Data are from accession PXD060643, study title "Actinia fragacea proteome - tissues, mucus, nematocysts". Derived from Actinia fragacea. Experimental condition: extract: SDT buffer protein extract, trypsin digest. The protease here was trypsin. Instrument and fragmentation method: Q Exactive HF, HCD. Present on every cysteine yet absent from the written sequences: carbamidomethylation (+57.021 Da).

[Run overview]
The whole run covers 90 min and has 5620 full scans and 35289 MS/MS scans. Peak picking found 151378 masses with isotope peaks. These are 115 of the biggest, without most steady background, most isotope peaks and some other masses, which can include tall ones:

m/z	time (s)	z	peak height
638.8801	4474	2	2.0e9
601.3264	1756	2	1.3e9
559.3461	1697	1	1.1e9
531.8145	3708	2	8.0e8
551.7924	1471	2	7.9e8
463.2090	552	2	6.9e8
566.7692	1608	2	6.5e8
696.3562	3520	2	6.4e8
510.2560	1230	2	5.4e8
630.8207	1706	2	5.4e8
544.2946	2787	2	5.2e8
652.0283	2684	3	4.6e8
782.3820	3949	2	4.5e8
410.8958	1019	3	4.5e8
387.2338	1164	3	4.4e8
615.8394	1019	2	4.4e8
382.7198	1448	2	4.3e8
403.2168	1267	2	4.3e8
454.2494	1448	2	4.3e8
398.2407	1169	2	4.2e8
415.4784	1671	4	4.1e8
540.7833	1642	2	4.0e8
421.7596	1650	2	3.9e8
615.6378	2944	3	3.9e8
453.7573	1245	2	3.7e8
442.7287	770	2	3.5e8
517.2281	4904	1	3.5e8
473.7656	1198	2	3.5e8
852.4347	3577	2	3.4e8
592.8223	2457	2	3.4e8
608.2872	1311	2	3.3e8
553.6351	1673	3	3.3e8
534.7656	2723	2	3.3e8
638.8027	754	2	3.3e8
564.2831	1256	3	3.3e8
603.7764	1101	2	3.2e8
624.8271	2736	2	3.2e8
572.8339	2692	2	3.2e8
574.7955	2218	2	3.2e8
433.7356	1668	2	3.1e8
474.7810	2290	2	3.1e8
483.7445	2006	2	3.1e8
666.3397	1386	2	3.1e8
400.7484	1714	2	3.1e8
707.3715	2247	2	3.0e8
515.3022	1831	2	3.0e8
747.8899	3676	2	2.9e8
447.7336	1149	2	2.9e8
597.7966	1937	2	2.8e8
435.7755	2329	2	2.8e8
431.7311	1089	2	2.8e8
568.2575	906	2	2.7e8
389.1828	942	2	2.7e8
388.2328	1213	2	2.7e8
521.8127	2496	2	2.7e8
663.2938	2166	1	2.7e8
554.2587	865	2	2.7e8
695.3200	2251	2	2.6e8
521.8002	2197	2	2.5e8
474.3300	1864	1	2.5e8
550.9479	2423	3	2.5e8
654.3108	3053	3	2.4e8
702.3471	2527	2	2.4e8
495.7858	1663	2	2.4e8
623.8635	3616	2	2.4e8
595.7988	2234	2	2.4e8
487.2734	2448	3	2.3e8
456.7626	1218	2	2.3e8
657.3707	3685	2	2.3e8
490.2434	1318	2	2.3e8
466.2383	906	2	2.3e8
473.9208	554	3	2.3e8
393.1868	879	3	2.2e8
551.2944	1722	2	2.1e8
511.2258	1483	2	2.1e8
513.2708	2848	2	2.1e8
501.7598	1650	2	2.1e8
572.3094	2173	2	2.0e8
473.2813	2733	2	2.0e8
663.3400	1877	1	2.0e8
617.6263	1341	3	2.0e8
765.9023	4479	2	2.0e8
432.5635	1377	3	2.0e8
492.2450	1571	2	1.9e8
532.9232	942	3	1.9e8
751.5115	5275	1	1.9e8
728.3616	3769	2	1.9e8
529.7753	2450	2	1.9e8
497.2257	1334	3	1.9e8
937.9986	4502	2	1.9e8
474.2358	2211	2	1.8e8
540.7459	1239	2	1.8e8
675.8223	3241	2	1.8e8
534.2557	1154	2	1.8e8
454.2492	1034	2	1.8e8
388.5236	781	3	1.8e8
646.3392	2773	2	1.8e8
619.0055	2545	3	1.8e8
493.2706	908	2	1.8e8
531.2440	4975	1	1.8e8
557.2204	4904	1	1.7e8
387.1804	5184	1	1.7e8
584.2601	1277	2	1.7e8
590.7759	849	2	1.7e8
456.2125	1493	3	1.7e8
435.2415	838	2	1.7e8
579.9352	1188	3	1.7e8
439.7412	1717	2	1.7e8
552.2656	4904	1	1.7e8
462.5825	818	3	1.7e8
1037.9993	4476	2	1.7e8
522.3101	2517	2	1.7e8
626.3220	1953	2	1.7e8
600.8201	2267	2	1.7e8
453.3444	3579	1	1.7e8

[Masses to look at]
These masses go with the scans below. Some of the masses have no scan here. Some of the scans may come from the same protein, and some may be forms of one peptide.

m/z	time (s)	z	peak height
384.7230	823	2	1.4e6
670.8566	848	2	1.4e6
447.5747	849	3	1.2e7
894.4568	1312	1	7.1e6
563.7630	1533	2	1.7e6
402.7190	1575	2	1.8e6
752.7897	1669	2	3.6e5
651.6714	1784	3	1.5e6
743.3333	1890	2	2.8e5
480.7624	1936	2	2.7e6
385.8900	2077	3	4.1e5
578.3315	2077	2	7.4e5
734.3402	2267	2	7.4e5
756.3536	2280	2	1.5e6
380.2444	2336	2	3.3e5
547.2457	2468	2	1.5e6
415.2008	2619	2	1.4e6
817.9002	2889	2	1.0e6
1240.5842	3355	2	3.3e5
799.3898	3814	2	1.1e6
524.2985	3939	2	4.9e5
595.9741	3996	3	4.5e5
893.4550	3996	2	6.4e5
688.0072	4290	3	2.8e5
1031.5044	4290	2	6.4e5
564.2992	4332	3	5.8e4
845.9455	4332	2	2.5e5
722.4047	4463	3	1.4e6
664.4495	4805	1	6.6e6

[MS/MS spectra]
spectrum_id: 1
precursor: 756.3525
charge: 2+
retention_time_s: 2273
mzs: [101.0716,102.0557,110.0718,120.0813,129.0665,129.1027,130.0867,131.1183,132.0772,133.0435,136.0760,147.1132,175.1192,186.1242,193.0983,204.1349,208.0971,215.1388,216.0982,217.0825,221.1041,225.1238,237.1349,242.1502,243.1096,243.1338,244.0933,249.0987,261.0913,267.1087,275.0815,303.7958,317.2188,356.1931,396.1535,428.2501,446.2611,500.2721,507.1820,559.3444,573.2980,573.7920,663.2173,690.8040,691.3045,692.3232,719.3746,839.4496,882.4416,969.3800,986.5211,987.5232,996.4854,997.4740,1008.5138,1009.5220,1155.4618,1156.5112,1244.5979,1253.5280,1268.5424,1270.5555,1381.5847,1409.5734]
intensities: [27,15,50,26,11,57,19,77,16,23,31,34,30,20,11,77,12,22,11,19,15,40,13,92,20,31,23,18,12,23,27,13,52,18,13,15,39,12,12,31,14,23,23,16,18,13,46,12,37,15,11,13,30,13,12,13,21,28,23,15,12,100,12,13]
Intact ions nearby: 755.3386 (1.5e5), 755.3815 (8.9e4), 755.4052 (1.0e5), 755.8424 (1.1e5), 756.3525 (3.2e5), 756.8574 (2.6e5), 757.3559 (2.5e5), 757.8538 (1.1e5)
Ions assigned: {"y1": 147.11, "y2": 204.13, "y3": 317.22, "y4": 446.26, "y5": 559.34, "y6": 719.37, "y7": 882.44, "y8": 996.49, "y9": 1156.51, "y10": 1270.56, "b2": 242.15, "b3": 356.19, "y1-H2O": 129.10, "y1-NH3": 130.09, "y2-H2O": 186.12, "y4-H2O": 428.25, "y10-NH3": 1253.53, "y11-NH3": 1381.58, "y11-H2O++": 690.80, "y11-NH3++": 691.30, "b2-NH3": 225.12, "int LE-CO": 215.14, "int QN": 243.11, "int LE": 243.13, "int NC": 275.08, "imm. Q": 101.07, "imm. E": 102.06, "imm. C(cam)": 133.04, "imm. Y": 136.08}
Possible peptides:
* IQNCNYCLELGK [99%]
From: Fimbrin (LOC116306387, A0A6P8J2J9, Actinia tenebrosa)

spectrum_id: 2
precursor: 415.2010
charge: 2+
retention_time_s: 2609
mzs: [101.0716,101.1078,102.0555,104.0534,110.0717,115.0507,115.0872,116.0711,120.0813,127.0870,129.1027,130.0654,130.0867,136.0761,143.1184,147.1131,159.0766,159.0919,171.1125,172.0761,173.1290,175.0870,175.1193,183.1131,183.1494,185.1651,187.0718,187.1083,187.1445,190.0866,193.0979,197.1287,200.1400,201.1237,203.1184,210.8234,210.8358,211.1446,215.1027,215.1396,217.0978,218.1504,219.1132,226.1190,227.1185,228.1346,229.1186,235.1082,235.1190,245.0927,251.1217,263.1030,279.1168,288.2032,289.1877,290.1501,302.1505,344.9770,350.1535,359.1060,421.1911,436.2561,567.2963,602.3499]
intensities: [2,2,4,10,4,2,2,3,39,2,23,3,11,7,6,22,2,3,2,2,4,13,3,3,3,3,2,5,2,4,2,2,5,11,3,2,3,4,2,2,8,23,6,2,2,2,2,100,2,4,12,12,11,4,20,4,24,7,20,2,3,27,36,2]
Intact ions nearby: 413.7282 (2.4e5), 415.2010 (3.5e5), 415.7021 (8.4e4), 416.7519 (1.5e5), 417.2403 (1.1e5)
Ions assigned: {"y1": 147.11, "y2": 218.15, "y3": 289.19, "y4": 436.26, "y5": 567.30, "b2": 263.10, "y1-H2O": 129.10, "y1-NH3": 130.09, "y2-H2O": 200.14, "y2-NH3": 201.12, "b2-H2O": 245.09, "a2": 235.11, "int FA": 219.11, "int FM-CO": 251.12, "int FM": 279.12, "int FAA": 290.15, "int MFA": 350.15, "int MFAA": 421.19, "imm. K": 101.11, "imm. M": 104.05, "imm. F": 120.08}
Possible peptides:
* DFMFAAK [99%]
From: Nicastrin (LOC116299907, A0A6P8I7D1, Actinia tenebrosa)

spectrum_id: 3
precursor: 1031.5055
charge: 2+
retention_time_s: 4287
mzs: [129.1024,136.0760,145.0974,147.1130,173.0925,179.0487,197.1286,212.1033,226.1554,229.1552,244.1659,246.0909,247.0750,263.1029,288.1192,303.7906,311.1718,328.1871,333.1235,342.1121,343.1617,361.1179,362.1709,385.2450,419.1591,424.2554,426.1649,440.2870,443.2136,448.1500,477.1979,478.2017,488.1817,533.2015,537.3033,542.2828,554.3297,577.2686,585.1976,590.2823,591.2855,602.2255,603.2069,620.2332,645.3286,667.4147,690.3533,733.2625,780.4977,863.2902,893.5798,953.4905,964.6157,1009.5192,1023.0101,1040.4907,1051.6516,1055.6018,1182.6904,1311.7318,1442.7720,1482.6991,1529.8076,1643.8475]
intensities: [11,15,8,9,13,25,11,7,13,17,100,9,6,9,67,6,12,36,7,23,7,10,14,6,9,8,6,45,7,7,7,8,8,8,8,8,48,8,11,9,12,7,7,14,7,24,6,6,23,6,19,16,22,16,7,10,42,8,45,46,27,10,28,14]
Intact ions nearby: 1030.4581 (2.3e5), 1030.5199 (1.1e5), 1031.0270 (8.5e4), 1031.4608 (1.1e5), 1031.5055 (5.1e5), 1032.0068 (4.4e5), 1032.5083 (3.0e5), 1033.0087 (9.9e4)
Ions assigned: {"y1": 147.11, "y2": 244.17, "y4": 440.29, "y5": 554.33, "y6": 667.41, "y7": 780.50, "y8": 893.58, "y9": 964.62, "y10": 1051.65, "y11": 1182.69, "y12": 1311.73, "y13": 1442.77, "y14": 1529.81, "y15": 1643.85, "b2": 173.09, "b3": 288.12, "b4": 419.16, "b5": 533.20, "b6": 620.23, "y1-H2O": 129.10, "y2-H2O": 226.16, "y5-NH3": 537.30, "b6-H2O": 602.23, "b6-NH3": 603.21, "b7-H2O": 733.26, "b8-NH3": 863.29, "a2": 145.10, "int PV": 197.13, "int NP": 212.10, "int MN": 246.09, "int DM": 247.08, "int NPV": 311.17, "int MNS": 333.12, "int DMN": 361.12, "int SALI": 385.25, "int INPV": 424.26, "int DMNS": 448.15}
Possible peptides:
* TADMNSMEMSALIINPVPK [99%]
From: Uncharacterized protein LOC116295440 (LOC116295440, A0A6P8HRU5, Actinia tenebrosa)

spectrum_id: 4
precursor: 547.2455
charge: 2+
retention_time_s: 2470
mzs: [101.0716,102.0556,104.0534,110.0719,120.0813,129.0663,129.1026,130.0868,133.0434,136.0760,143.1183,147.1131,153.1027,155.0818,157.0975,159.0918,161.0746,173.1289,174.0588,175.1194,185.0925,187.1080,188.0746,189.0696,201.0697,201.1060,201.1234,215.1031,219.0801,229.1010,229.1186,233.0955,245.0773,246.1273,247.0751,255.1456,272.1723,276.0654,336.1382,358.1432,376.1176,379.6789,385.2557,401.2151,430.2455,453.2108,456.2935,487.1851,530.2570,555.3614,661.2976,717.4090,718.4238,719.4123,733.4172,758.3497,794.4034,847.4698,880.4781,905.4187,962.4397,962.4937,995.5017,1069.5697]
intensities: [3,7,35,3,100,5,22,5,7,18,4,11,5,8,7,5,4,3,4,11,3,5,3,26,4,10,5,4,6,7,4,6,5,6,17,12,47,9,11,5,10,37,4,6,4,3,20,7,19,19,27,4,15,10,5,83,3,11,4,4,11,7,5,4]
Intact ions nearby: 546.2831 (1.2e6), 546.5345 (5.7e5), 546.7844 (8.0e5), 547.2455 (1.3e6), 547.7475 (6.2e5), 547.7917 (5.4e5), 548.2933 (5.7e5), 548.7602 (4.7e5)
Ions assigned: {"y1": 175.12, "y2": 272.17, "y3": 401.22, "y4": 530.26, "y5": 661.30, "y6": 758.35, "y6++": 379.68, "y7": 905.42, "y7++": 453.21, "y8": 962.44, "b2": 189.07, "b3": 336.14, "y2-NH3": 255.15, "a2": 161.07, "int PM-CO": 201.11, "int PM": 229.10, "int PME": 358.14, "int PMEE": 487.19, "imm. E": 102.06, "imm. M": 104.05, "imm. F": 120.08}
Possible peptides:
* MGFPMEEPR [99%]
From: Uncharacterized protein LOC116301037 (LOC116301037, A0A6P8IGJ0, Actinia tenebrosa)

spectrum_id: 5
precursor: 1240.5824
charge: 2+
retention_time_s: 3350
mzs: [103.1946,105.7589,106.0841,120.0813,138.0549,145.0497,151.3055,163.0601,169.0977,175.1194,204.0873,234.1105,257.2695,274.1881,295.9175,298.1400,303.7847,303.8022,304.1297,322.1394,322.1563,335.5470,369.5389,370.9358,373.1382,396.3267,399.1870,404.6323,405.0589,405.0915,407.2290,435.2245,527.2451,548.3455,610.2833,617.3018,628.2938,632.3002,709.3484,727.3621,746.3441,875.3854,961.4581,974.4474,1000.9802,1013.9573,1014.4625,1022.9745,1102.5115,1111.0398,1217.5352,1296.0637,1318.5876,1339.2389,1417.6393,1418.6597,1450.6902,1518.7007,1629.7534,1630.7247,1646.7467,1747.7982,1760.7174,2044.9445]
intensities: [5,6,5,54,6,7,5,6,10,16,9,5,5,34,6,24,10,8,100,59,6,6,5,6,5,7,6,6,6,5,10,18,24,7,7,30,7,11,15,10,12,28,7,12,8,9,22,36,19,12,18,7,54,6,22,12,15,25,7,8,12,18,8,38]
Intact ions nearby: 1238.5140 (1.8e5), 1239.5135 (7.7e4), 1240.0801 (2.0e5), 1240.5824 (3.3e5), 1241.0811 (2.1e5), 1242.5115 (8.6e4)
Ions assigned: {"y1": 175.12, "y2": 274.19, "y6": 617.30, "y7": 746.34, "y8": 875.39, "y9": 974.45, "y10": 1102.51, "y11": 1217.54, "y12": 1318.59, "y13": 1417.64, "y14": 1518.70, "y15": 1646.75, "y16": 1747.80, "y19": 2044.94, "y19++": 1022.97, "b3": 322.14, "b4": 435.22, "b9": 961.46, "y15-NH3": 1629.75, "y19-H2O++": 1013.96, "y19-NH3++": 1014.46, "b3-H2O": 304.13, "a4": 407.23, "int PA": 169.10, "int PAE": 298.14, "int EEGG": 373.14, "int PAET": 399.19, "int PAETQ": 527.25, "int PAETQT": 628.29, "imm. F": 120.08}
Possible peptides:
* SSFIPAETQTVTDQVEEGGNDVR picked at isotope +1 [99%]
From: Uncharacterized protein LOC116301037 (LOC116301037, A0A6P8IGJ0, Actinia tenebrosa)

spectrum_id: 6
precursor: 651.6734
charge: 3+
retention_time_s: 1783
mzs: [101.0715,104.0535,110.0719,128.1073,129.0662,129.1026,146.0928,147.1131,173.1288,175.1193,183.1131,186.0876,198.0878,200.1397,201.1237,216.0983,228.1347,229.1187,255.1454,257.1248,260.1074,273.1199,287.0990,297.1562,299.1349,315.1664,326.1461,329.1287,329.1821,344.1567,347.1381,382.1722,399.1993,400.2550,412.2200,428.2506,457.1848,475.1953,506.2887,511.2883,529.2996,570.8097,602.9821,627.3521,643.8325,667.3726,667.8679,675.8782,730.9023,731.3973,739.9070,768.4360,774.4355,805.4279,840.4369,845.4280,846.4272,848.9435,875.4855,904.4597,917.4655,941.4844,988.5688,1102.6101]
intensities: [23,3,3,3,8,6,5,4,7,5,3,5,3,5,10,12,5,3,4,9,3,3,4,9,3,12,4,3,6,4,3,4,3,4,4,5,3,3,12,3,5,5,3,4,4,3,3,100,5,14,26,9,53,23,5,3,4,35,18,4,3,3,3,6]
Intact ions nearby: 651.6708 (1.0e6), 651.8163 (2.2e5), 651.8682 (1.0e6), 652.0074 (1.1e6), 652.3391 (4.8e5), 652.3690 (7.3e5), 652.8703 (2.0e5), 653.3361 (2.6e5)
Ions assigned: {"y1": 175.12, "y8": 768.44, "y10++": 506.29, "y11++": 570.81, "y12++": 627.35, "y13++": 675.88, "y14++": 739.91, "y15++": 805.43, "y16++": 848.94, "y18++": 941.48, "b2": 129.07, "b3": 257.12, "b4": 344.16, "b5": 475.20, "y2-NH3": 255.15, "y14-H2O++": 730.90, "y14-NH3++": 731.40, "y16-NH3++": 840.44, "y17-NH3++": 904.46, "b4-H2O": 326.15, "b5-H2O": 457.18, "a2": 101.07, "int SL-CO": 173.13, "int SL-H2O": 183.11, "int GQ": 186.09, "int QS-H2O": 198.09, "int SL": 201.12, "int QS": 216.10, "int MQ": 260.11, "int GQS": 273.12, "int QSM-H2O": 329.13, "int GASL": 329.18, "int QSM": 347.14, "imm. M": 104.05}
Possible peptides:
* AGQSMQPIESRPGASLAPR [99%]
From: Uncharacterized protein LOC116301037 (LOC116301037, A0A6P8IGJ0, Actinia tenebrosa)

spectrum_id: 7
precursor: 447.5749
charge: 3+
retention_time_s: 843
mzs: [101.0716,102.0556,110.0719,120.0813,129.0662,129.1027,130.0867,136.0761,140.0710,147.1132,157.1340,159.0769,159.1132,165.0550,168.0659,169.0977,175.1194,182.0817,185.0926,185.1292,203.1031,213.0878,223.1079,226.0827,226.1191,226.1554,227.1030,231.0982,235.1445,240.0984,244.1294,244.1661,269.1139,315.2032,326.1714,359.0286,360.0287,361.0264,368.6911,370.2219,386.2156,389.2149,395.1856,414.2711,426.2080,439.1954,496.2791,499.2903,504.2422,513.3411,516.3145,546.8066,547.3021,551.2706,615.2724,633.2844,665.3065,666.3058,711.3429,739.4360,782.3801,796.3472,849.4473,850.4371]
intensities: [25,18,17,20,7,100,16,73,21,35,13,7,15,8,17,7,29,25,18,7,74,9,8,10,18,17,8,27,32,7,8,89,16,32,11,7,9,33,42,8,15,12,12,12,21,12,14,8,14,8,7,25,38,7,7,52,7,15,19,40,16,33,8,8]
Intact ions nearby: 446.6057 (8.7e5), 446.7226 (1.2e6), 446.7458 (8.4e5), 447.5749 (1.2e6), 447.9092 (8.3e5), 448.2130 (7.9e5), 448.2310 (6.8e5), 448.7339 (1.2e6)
Ions assigned: {"y1": 147.11, "y2": 244.17, "y3": 315.20, "y4": 414.27, "y5": 513.34, "y7": 739.44, "y7++": 370.22, "b2": 231.10, "y1-H2O": 129.10, "y1-NH3": 130.09, "y2-H2O": 226.16, "y10-H2O++": 546.81, "y10-NH3++": 547.30, "b2-H2O": 213.09, "a2": 203.10, "int PEV": 326.17, "int PEVVA": 496.28, "imm. Q": 101.07, "imm. E": 102.06}
Possible peptides:
* TEQDKPEVVAPK [99%]
From: Uncharacterized protein LOC116301037 (LOC116301037, A0A6P8IGJ0, Actinia tenebrosa)

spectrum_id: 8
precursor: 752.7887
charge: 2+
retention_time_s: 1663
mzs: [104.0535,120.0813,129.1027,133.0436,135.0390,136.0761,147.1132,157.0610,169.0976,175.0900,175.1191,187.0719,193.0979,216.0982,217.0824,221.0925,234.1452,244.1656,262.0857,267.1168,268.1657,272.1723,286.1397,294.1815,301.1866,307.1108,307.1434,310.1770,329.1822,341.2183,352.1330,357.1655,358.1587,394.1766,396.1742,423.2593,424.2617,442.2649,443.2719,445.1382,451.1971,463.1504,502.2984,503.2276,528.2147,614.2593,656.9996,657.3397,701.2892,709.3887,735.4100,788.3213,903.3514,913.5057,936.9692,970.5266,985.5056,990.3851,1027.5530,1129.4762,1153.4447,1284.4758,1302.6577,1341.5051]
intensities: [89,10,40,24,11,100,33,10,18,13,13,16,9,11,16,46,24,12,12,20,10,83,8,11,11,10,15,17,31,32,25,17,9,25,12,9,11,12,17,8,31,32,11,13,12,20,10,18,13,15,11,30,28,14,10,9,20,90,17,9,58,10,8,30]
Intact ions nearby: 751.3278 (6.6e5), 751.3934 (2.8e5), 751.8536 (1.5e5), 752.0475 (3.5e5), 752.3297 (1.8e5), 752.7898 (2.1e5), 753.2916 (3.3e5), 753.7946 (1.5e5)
Ions assigned: {"y1": 147.11, "y2": 307.14, "y3": 394.18, "y4": 451.20, "y5": 614.26, "y6": 701.29, "y7": 788.32, "y8": 903.35, "y9": 990.39, "y10": 1153.44, "y11": 1284.48, "y12": 1341.51, "b2": 221.09, "b3": 352.13, "y1-H2O": 129.10, "a2": 193.10, "imm. M": 104.05, "imm. C(cam)": 133.04, "imm. Y": 136.08}
Possible peptides:
* YGMYSDSSYGSCK [99%]
From: Nicastrin (LOC116299907, A0A6P8I7D1, Actinia tenebrosa)

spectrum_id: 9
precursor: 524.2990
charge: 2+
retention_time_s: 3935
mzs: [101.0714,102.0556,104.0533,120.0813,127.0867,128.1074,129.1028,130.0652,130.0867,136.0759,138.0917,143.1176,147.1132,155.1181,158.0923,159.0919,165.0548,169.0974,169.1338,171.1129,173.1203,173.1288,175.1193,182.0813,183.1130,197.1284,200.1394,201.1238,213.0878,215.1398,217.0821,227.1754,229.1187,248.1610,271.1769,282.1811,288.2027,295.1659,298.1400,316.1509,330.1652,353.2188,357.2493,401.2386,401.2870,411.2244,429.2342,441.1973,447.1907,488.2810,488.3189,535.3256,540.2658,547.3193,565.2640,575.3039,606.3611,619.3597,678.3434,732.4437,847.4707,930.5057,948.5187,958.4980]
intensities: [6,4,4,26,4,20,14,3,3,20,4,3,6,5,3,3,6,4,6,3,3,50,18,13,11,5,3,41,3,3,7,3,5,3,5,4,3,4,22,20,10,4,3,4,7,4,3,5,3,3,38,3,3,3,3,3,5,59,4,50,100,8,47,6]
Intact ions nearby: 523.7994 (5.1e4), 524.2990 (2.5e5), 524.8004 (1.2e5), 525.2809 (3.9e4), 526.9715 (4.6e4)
Ions assigned: {"y1": 175.12, "y2": 288.20, "y3": 401.29, "y5": 619.36, "y6": 732.44, "y7": 847.47, "b2": 201.12, "b3": 316.15, "b4": 429.23, "y1-NH3": 158.09, "y2-NH3": 271.18, "b2-H2O": 183.11, "b3-H2O": 298.14, "b4-H2O": 411.22, "a2": 173.13, "a4": 401.24, "int IL": 227.18, "int DL": 229.12, "int DLAM(ox)": 447.19, "imm. M": 104.05}
Possible peptides:
* LSDLAM(ox)ILR [99%]
From: Uncharacterized protein LOC116299885 isoform X1 (LOC116299885, A0A6P8IEN4, Actinia tenebrosa)

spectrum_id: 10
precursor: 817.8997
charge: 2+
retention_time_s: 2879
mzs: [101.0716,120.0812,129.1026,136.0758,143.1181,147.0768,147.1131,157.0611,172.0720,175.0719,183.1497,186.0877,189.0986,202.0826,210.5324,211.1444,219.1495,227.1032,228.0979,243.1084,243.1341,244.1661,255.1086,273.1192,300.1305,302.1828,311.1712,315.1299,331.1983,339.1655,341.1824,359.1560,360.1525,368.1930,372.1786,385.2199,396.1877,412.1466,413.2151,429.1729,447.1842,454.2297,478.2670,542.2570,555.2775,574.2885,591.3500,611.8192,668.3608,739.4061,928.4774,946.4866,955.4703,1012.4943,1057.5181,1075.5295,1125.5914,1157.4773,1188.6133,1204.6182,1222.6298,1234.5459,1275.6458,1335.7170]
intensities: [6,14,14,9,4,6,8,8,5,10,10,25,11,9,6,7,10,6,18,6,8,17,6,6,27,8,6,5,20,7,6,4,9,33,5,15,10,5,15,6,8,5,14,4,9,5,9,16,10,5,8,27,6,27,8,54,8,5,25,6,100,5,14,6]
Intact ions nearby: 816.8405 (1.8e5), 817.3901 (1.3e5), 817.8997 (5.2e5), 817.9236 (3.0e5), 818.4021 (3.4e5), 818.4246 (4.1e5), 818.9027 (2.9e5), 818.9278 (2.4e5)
Ions assigned: {"y1": 147.11, "y2": 244.17, "y3": 331.20, "y4": 478.27, "y5": 591.35, "y8": 946.49, "y9": 1075.53, "y10": 1188.61, "y11": 1275.65, "b2": 175.07, "b4": 360.15, "b5": 447.18, "y1-H2O": 129.10, "y8-H2O": 928.48, "y9-H2O": 1057.52, "b2-H2O": 157.06, "b3-H2O": 228.10, "b5-H2O": 429.17, "b6-H2O": 542.26, "a2": 147.08, "int SAN-H2O": 255.11, "int SAN": 273.12, "int LEE": 372.18, "int PEIFS": 574.29, "imm. F": 120.08}
Possible peptides:
* SSANSLEEPEIFSPK [99%]
From: Uncharacterized protein LOC116295440 (LOC116295440, A0A6P8HRU5, Actinia tenebrosa)
Another precursor seems to contribute: GGGQLPLGGTELTSGYK (2+), giving b3 172.07, b4 300.13, b5 413.22, y4 454.23, y5 555.28, y6 668.36, y9 955.47, y10 1012.49, y12 1222.63, y13 1335.72

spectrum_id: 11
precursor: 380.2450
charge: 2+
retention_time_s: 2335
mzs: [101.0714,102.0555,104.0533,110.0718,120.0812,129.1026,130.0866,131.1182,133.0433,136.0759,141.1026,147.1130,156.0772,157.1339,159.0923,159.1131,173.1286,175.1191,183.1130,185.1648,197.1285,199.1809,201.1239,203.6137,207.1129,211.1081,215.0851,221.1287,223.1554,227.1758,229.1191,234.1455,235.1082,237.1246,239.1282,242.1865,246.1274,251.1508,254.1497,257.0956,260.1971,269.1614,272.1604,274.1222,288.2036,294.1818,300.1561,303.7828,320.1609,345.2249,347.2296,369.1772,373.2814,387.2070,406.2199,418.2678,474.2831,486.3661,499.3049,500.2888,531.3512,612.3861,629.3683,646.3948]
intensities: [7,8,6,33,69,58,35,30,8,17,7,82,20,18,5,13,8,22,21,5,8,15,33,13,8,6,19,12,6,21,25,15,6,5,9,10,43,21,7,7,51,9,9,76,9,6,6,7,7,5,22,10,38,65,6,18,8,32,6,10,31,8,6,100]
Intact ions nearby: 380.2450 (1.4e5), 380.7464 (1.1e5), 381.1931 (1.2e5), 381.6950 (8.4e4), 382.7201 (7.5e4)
Ions assigned: {"y1": 147.11, "y2": 260.20, "y3": 373.28, "y4": 486.37, "b3": 274.12, "b4": 387.21, "b5": 500.29, "y1-H2O": 129.10, "y1-NH3": 130.09, "y2-H2O": 242.19, "a3": 246.13, "imm. M": 104.05}
Possible peptides:
* MAALLLK [90%]
From: Uncharacterized protein LOC116299885 isoform X1 (LOC116299885, A0A6P8IEN4, Actinia tenebrosa)

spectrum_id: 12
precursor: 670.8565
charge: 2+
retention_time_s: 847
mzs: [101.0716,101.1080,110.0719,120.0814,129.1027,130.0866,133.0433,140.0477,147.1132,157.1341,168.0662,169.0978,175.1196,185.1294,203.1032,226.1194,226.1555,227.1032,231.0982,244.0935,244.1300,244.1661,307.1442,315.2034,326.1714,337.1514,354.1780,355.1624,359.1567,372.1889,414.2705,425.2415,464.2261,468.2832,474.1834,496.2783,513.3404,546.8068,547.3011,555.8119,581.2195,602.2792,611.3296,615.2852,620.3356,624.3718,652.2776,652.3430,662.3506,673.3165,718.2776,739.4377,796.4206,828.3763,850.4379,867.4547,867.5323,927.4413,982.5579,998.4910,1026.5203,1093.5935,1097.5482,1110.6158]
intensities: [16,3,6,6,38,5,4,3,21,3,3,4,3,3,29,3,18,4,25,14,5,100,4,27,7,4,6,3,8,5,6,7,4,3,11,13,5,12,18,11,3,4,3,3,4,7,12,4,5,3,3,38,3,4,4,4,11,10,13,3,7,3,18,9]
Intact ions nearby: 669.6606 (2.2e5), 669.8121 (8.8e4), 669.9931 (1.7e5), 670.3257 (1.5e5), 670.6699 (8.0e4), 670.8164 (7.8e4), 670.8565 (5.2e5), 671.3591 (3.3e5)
The same neutral mass as scan 7, at another charge and at about the same time. The peaks in common include that scan's b2, y1, y2, y3, y4, y5 and y7.
Ions assigned: {"y1": 147.11, "y2": 244.17, "y3": 315.20, "y4": 414.27, "y5": 513.34, "y7": 739.44, "y8": 867.53, "y9": 982.56, "y10": 1110.62, "y10++": 555.81, "y11++": 620.34, "b2": 231.10, "b3": 359.16, "b4": 474.18, "b5": 602.28, "b7": 828.38, "b8": 927.44, "b8++": 464.23, "b9": 1026.52, "b10": 1097.55, "y1-H2O": 129.10, "y1-NH3": 130.09, "y2-H2O": 226.16, "y6-H2O": 624.37, "y10-NH3": 1093.59, "y10-H2O++": 546.81, "y10-NH3++": 547.30, "y11-H2O++": 611.33, "a2": 203.10, "p-NH3++": 662.35, "int AP": 169.10, "int PE": 227.10, "int QD": 244.09, "int DK": 244.13, "int PEV": 326.17, "int QDK": 372.19, "int PEVV": 425.24, "int PEVVA": 496.28, "imm. Q": 101.07, "imm. K": 101.11}
Possible peptides:
* TEQDKPEVVAPK [99%]
From: Uncharacterized protein LOC116301037 (LOC116301037, A0A6P8IGJ0, Actinia tenebrosa)

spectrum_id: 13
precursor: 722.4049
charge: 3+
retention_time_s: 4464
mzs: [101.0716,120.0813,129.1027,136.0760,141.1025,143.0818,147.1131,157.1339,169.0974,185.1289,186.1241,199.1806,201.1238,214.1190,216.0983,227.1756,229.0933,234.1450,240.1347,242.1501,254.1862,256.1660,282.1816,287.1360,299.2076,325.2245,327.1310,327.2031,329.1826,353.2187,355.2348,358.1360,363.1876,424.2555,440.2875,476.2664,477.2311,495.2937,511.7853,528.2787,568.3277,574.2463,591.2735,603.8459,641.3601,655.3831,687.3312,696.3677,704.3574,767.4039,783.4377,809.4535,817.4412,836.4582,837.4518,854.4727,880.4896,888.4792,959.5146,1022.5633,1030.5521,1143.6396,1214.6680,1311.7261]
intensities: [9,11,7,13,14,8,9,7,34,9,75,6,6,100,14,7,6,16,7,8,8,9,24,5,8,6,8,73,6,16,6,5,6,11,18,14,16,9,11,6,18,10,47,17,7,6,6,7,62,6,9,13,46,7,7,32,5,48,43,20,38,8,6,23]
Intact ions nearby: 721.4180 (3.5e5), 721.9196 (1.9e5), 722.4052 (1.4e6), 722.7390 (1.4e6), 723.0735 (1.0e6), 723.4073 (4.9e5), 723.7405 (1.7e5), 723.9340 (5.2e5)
Ions assigned: no assignments
Possible peptides: no reliable match

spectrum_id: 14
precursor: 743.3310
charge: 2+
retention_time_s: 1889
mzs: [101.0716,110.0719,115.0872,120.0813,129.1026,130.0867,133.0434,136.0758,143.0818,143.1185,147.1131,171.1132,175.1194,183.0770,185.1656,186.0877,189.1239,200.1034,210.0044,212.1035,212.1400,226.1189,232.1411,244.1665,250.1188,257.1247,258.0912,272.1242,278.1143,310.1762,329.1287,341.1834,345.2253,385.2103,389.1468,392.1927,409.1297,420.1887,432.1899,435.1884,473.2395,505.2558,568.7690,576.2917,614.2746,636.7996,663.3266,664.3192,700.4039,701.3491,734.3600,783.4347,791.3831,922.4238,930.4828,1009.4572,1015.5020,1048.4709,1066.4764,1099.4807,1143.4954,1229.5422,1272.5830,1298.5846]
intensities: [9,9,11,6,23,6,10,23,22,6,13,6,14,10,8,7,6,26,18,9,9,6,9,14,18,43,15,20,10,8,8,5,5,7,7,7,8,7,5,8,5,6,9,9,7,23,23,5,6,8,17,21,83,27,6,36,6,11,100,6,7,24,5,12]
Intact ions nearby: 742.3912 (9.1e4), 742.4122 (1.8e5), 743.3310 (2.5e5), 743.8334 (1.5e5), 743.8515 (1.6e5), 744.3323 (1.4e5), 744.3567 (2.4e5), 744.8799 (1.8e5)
Ions assigned: {"y1": 175.12, "y2": 232.14, "y3": 345.23, "y4": 505.26, "y5": 576.29, "y6": 663.33, "y7": 734.36, "y8": 791.38, "y9": 922.42, "y10": 1009.46, "y11": 1066.48, "y12": 1229.54, "b2": 143.08, "b3": 257.12, "b4": 420.19, "y11-H2O": 1048.47, "a2": 115.09, "a4": 392.19, "int LG-CO": 143.12, "int LG": 171.11, "int AN": 186.09, "int NY-CO": 250.12, "int NY": 278.11, "int SACL": 432.19, "imm. C(cam)": 133.04, "imm. Y": 136.08}
Possible peptides:
* AANYGSMGASACLGR [99%]
From: Uncharacterized protein LOC116295440 (LOC116295440, A0A6P8HRU5, Actinia tenebrosa)

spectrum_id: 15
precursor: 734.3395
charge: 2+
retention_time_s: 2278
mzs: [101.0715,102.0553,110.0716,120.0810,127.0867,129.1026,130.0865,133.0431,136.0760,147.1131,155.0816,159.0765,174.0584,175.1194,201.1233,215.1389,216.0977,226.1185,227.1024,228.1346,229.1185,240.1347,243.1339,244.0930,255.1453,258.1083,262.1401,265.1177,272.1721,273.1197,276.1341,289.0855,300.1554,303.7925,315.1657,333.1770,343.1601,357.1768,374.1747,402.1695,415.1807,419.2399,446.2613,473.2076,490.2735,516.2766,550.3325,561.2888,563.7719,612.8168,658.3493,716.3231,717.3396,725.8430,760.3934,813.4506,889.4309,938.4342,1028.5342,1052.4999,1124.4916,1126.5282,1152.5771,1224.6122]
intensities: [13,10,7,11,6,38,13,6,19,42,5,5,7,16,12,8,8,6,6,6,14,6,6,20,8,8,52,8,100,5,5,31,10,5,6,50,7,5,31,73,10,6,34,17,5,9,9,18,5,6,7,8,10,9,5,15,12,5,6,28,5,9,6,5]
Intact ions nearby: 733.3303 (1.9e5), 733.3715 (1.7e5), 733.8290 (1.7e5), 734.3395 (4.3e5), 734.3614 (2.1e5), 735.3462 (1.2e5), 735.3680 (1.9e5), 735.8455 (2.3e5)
Ions assigned: no assignments
Possible peptides: no confident match

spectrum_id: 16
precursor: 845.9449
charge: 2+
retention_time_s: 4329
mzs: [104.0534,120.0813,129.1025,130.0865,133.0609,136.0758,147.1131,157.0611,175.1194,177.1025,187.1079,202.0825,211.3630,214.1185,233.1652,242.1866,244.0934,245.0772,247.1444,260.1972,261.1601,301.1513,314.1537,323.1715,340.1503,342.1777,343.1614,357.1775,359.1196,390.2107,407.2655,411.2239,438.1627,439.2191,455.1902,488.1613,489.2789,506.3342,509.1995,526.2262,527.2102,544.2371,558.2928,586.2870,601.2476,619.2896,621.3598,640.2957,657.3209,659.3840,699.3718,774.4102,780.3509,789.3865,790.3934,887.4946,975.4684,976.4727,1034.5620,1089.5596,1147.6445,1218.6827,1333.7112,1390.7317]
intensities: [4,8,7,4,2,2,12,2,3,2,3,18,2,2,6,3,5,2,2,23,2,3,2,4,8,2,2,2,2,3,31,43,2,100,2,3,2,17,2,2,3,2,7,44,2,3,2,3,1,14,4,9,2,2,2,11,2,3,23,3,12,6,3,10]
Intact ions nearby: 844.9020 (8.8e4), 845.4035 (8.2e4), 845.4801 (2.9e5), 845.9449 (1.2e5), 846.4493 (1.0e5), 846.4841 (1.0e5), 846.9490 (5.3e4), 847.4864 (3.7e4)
Ions assigned: {"y1": 175.12, "y3": 390.21, "y4": 489.28, "y6": 659.38, "y7": 774.41, "y8": 887.49, "y9": 1034.56, "y10": 1147.64, "y11": 1218.68, "y12": 1333.71, "y13": 1390.73, "b2": 202.08, "b3": 301.15, "b6": 544.24, "b7": 657.32, "b5-H2O": 455.19, "b6-H2O": 526.23, "b6-NH3": 527.21, "b7-NH3": 640.30, "int GDA": 244.09, "int VGDA": 343.16, "int GDAL": 357.18, "imm. F": 120.08}
Possible peptides:
* SNVGDALFLDGLVNTR [99%]
From: glutamyl aminopeptidase (LOC116299877, A0A6P8I8R5, Actinia tenebrosa)

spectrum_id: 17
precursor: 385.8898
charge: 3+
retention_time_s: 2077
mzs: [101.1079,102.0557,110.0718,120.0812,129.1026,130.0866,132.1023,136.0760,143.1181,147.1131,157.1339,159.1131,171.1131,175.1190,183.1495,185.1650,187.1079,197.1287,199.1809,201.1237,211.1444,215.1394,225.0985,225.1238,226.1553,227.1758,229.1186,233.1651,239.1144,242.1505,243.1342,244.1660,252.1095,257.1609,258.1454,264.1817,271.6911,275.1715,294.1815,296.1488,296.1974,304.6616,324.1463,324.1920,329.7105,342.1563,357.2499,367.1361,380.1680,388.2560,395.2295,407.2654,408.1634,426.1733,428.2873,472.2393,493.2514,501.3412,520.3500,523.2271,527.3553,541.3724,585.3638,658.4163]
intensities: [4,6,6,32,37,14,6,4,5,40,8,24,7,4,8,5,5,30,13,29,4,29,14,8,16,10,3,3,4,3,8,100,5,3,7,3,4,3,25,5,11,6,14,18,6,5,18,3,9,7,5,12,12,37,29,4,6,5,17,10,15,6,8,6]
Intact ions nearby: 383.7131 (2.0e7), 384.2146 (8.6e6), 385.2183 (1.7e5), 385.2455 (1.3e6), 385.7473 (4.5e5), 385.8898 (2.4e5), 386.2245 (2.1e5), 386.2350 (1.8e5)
Ions assigned: {"y1": 147.11, "y2": 294.18, "y3": 407.27, "y4": 520.35, "b2": 225.10, "b4": 426.17, "b5": 523.23, "y1-H2O": 129.10, "y1-NH3": 130.09, "b4-H2O": 408.16, "imm. K": 101.11, "imm. H": 110.07, "imm. F": 120.08}
Possible peptides:
* SHSNPIILFK [99%]
From: Uncharacterized protein LOC116301037 (LOC116301037, A0A6P8IGJ0, Actinia tenebrosa)

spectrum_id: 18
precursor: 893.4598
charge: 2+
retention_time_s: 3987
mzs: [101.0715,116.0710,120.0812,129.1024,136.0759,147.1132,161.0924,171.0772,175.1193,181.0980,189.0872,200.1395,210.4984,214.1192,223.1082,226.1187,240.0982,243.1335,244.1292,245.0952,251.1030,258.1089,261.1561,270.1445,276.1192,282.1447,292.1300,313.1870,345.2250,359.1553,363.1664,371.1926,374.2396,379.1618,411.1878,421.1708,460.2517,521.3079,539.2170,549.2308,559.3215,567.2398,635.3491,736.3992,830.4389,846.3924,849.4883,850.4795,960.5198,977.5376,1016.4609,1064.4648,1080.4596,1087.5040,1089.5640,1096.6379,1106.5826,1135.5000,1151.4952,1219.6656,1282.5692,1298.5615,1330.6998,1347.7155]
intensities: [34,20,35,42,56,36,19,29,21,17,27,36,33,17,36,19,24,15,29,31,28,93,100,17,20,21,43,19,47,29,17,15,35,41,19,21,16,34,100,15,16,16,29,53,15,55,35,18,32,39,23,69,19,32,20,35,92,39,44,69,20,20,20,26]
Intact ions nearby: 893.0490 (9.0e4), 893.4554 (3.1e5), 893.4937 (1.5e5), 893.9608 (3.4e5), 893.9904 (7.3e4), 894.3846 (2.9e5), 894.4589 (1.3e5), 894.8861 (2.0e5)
Ions assigned: {"y1": 147.11, "y2": 261.16, "y3": 374.24, "y4": 521.31, "y5": 635.35, "y6": 736.40, "y7": 849.49, "y8": 977.54, "y9": 1106.58, "y10": 1219.67, "y11": 1347.72, "b2": 189.09, "b3": 276.12, "b5": 567.24, "y1-H2O": 129.10, "y2-NH3": 244.13, "y8-NH3": 960.52, "y9-NH3": 1089.56, "y11-NH3": 1330.70, "b2-H2O": 171.08, "b3-H2O": 258.11, "b4-H2O": 421.17, "b5-H2O": 549.23, "a2": 161.09, "int SY-CO": 223.11, "int LE": 243.13, "int SY": 251.10, "int YQ": 292.13, "int TNF": 363.17, "int QLE": 371.19, "int SYQ": 379.16, "imm. Q": 101.07, "imm. F": 120.08, "imm. Y": 136.08}
Possible peptides:
* STSYQLEQLTNFINK [99%]
From: glutamyl aminopeptidase (LOC116299877, A0A6P8I8R5, Actinia tenebrosa)

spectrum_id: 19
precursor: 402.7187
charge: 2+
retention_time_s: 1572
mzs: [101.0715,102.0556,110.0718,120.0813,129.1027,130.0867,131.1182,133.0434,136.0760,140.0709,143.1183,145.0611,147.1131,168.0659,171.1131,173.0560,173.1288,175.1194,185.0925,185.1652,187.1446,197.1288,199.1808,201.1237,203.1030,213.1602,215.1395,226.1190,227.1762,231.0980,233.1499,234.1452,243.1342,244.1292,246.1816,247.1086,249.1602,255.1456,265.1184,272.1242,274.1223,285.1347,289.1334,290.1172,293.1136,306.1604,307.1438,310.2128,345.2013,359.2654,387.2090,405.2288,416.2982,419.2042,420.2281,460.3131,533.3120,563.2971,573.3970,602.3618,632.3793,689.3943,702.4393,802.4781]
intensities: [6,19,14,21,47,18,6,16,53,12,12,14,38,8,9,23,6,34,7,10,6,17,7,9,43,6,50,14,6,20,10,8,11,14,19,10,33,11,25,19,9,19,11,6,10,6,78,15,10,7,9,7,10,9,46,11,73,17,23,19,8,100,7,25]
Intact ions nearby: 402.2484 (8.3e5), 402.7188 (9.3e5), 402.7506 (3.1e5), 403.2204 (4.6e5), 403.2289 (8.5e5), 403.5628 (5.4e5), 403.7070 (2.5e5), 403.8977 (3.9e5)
Ions assigned: {"y1": 147.11, "y2": 307.14, "y3": 420.23, "y4": 533.31, "y5": 632.38, "y6++": 345.20, "b2": 173.06, "b3": 272.12, "y1-H2O": 129.10, "y1-NH3": 130.09, "y2-H2O": 289.13, "y2-NH3": 290.12, "a2": 145.06, "a3": 244.13, "int LLC": 387.21, "imm. C(cam)": 133.04}
Possible peptides:
* DGVLLCK [99%]
From: Fimbrin (LOC116306387, A0A6P8J2J9, Actinia tenebrosa)

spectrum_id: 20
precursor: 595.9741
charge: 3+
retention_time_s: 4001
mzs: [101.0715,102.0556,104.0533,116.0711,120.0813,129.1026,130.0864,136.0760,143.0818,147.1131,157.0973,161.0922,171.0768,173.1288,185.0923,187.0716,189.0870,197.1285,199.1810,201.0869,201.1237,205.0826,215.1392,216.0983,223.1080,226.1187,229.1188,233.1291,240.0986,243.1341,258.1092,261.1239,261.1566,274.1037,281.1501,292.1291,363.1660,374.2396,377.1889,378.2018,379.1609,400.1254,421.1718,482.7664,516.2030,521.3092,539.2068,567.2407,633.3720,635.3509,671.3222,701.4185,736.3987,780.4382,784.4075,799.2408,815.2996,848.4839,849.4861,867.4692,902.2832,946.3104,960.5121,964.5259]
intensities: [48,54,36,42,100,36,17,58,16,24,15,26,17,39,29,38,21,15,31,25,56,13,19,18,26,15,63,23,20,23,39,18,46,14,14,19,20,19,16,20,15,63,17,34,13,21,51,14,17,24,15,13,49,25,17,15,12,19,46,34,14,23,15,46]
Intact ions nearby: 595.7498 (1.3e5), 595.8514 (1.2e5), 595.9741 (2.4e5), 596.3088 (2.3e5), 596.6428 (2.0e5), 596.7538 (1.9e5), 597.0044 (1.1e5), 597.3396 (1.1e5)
The same neutral mass as scan 18, at another charge and at about the same time. The peaks in common include scan 18's b5, y1, y2, y3, y4, y5, y6 and y7.
Ions assigned: {"y1": 147.11, "y2": 261.16, "y3": 374.24, "y4": 521.31, "y5": 635.35, "y6": 736.40, "y7": 849.49, "b2": 189.09, "b5": 567.24, "y1-H2O": 129.10, "y1-NH3": 130.09, "y8-NH3": 960.51, "b2-H2O": 171.08, "b3-H2O": 258.11, "b4-H2O": 421.17, "a2": 161.09, "int TNF": 363.17, "int SYQ": 379.16, "imm. Q": 101.07, "imm. E": 102.06, "imm. F": 120.08, "imm. Y": 136.08}
Possible peptides:
* STSYQLEQLTNFINK [99%]
From: glutamyl aminopeptidase (LOC116299877, A0A6P8I8R5, Actinia tenebrosa)

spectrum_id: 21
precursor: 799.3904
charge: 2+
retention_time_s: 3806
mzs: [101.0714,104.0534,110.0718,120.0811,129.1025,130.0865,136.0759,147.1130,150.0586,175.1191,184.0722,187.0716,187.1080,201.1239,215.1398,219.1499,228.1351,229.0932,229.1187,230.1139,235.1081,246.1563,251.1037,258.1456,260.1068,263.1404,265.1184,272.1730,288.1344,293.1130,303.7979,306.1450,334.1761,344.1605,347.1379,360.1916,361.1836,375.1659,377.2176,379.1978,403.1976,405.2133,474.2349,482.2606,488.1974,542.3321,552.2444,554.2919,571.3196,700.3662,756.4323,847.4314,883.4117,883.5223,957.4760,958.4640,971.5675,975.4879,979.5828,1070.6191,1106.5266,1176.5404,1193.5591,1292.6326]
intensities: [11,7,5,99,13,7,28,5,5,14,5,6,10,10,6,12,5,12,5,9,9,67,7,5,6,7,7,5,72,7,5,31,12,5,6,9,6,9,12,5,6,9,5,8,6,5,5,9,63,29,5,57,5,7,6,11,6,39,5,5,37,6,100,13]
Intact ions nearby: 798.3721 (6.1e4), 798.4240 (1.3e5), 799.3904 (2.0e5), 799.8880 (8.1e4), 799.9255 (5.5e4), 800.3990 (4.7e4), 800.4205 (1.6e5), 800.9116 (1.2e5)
Ions assigned: {"y1": 175.12, "y2": 246.16, "y3": 361.18, "y5": 571.32, "y6": 700.37, "y7": 847.43, "y8": 975.49, "y9": 1106.53, "y10": 1193.56, "y11": 1292.63, "b3": 306.15, "b4": 405.21, "y3-NH3": 344.16, "y5-NH3": 554.29, "y8-H2O": 957.48, "y8-NH3": 958.46, "y10-NH3": 1176.54, "b3-H2O": 288.13, "b5-H2O": 474.23, "a4": 377.22, "int DA": 187.07, "int VS": 187.11, "int LD-CO": 201.12, "int LD": 229.12, "int SF": 235.11, "int MQ": 260.11, "int SFV": 334.18, "int SMQ": 347.14, "imm. Q": 101.07, "imm. M": 104.05, "imm. F": 120.08}
Possible peptides:
* ASFVSMQFEPLDAR [99%]
From: glutamyl aminopeptidase (LOC116299877, A0A6P8I8R5, Actinia tenebrosa)

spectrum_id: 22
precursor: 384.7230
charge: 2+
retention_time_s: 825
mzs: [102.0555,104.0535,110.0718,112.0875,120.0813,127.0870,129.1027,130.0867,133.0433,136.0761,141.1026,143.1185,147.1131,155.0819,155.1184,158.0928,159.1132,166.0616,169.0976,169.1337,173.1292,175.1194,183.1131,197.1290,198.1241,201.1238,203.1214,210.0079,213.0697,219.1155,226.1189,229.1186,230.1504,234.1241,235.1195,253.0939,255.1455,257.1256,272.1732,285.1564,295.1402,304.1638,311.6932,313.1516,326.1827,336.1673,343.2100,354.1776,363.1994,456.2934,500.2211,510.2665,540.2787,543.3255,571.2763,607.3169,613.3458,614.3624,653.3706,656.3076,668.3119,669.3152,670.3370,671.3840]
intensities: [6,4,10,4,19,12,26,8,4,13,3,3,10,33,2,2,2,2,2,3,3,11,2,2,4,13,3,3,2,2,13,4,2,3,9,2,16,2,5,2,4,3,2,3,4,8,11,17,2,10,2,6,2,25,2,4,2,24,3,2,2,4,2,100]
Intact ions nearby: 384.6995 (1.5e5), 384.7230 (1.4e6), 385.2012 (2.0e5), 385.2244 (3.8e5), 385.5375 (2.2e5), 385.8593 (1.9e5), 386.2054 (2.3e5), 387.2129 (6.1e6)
Ions assigned: {"y1": 175.12, "y2": 272.17, "y3": 343.21, "y4": 456.29, "y5": 543.33, "y6": 614.36, "y7": 671.38, "b2": 155.08, "b3": 226.12, "b4": 313.15, "y1-NH3": 158.09, "y2-NH3": 255.15, "y3-NH3": 326.18, "y7-H2O": 653.37, "b4-H2O": 295.14, "a2": 127.09, "a3": 198.12, "a4": 285.16, "int AP-CO": 141.10, "int AP": 169.10, "int SL-CO": 173.13, "int SL-H2O": 183.11, "int SL": 201.12, "imm. R-NH3": 112.09}
Possible peptides:
* PGASLAPR [99%]
From: Uncharacterized protein LOC116301037 (LOC116301037, A0A6P8IGJ0, Actinia tenebrosa)

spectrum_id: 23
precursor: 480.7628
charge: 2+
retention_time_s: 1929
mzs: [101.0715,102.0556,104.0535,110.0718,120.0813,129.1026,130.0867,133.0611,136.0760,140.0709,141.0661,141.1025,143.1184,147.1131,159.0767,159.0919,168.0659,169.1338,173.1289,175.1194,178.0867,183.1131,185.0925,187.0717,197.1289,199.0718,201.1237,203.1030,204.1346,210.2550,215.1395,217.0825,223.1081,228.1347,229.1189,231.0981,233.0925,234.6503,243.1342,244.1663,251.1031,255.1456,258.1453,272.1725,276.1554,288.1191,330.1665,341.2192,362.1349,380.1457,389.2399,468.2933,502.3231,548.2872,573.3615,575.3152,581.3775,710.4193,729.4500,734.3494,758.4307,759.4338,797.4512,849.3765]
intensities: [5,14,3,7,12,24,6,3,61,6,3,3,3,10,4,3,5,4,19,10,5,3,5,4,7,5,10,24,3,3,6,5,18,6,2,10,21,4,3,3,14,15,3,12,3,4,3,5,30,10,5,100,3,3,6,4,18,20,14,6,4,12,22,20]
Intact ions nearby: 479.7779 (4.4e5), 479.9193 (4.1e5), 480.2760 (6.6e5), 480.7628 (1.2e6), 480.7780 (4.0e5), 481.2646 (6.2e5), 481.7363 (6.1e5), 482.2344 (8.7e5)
Ions assigned: {"y1": 175.12, "y2": 272.17, "y4": 468.29, "y4++": 234.65, "y5": 581.38, "y6": 710.42, "y7": 797.45, "b2": 251.10, "b3": 380.15, "y2-NH3": 255.15, "b2-H2O": 233.09, "b3-H2O": 362.13, "a2": 223.11, "int PV-CO": 169.13, "int PV": 197.13, "int SE-H2O": 199.07, "int EI-CO": 215.14, "int SE": 217.08, "int EI": 243.13, "int SEI": 330.17, "imm. E": 102.06, "imm. Y": 136.08}
Possible peptides:
* YSEIPVPR [99%]
From: Uncharacterized protein LOC116301037 (LOC116301037, A0A6P8IGJ0, Actinia tenebrosa)

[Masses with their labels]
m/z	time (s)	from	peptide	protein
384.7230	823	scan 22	PGASLAPR	Uncharacterized protein LOC116301037 (A0A6P8IGJ0)
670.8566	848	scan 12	TEQDKPEVVAPK	Uncharacterized protein LOC116301037 (A0A6P8IGJ0)
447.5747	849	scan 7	TEQDKPEVVAPK	Uncharacterized protein LOC116301037 (A0A6P8IGJ0)
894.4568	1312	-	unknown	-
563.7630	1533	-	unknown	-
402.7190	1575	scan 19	DGVLLCK	Fimbrin (A0A6P8J2J9)
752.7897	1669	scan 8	YGMYSDSSYGSCK	Nicastrin (A0A6P8I7D1)
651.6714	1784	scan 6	AGQSMQPIESRPGASLAPR	Uncharacterized protein LOC116301037 (A0A6P8IGJ0)
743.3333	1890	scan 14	AANYGSMGASACLGR	Uncharacterized protein LOC116295440 (A0A6P8HRU5)
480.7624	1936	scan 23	YSEIPVPR	Uncharacterized protein LOC116301037 (A0A6P8IGJ0)
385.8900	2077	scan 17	SHSNPIILFK	Uncharacterized protein LOC116301037 (A0A6P8IGJ0)
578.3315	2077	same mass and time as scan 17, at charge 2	SHSNPIILFK	Uncharacterized protein LOC116301037 (A0A6P8IGJ0)
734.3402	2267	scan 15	unknown	-
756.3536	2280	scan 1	IQNCNYCLELGK	Fimbrin (A0A6P8J2J9)
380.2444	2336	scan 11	MAALLLK	Uncharacterized protein LOC116299885 isoform X1 (A0A6P8IEN4)
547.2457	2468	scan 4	MGFPMEEPR	Uncharacterized protein LOC116301037 (A0A6P8IGJ0)
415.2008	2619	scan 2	DFMFAAK	Nicastrin (A0A6P8I7D1)
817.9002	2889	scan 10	SSANSLEEPEIFSPK	Uncharacterized protein LOC116295440 (A0A6P8HRU5)
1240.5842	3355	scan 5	SSFIPAETQTVTDQVEEGGNDVR picked at isotope +1	Uncharacterized protein LOC116301037 (A0A6P8IGJ0)
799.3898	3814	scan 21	ASFVSMQFEPLDAR	glutamyl aminopeptidase (A0A6P8I8R5)
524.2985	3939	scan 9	LSDLAM(ox)ILR	Uncharacterized protein LOC116299885 isoform X1 (A0A6P8IEN4)
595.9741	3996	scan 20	STSYQLEQLTNFINK	glutamyl aminopeptidase (A0A6P8I8R5)
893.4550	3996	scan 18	STSYQLEQLTNFINK	glutamyl aminopeptidase (A0A6P8I8R5)
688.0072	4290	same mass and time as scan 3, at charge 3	TADMNSMEMSALIINPVPK	Uncharacterized protein LOC116295440 (A0A6P8HRU5)
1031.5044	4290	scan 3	TADMNSMEMSALIINPVPK	Uncharacterized protein LOC116295440 (A0A6P8HRU5)
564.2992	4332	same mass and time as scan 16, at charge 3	SNVGDALFLDGLVNTR	glutamyl aminopeptidase (A0A6P8I8R5)
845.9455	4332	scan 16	SNVGDALFLDGLVNTR	glutamyl aminopeptidase (A0A6P8I8R5)
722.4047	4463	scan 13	unknown	-
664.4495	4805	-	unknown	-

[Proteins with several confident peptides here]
- Scans 1 and 19: 2 peptides of Fimbrin (LOC116306387, A0A6P8J2J9, Actinia tenebrosa). These scans cover residues 193-199 and 494-505 of its 676 residues.
- Scans 2 and 8: 2 peptides of Nicastrin (LOC116299907, A0A6P8I7D1, Actinia tenebrosa). These scans cover residues 92-104 and 163-169 of its 656 residues.
- Scans 3, 10 and 14: 3 peptides of Uncharacterized protein LOC116295440 (LOC116295440, A0A6P8HRU5, Actinia tenebrosa). These scans cover residues 669-683, 983-997 and 1192-1210 of its 1272 residues.
- Scans 4, 5, 6, 7, 12, 17, 22 and 23: 7 peptides of Uncharacterized protein LOC116301037 (LOC116301037, A0A6P8IGJ0, Actinia tenebrosa). These scans cover residues 159-181, 579-590, 593-600, 668-676 and 762-790 of its 3003 residues.
- Scans 9 and 11: 2 peptides of Uncharacterized protein LOC116299885 isoform X1 (LOC116299885, A0A6P8IEN4, Actinia tenebrosa). These scans cover residues 805-811 and 2162-2170 of its 3539 residues.
- Scans 16, 18, 20 and 21: 3 peptides of glutamyl aminopeptidase (LOC116299877, A0A6P8I8R5, Actinia tenebrosa). These scans cover residues 245-258, 473-488 and 931-945 of its 1005 residues.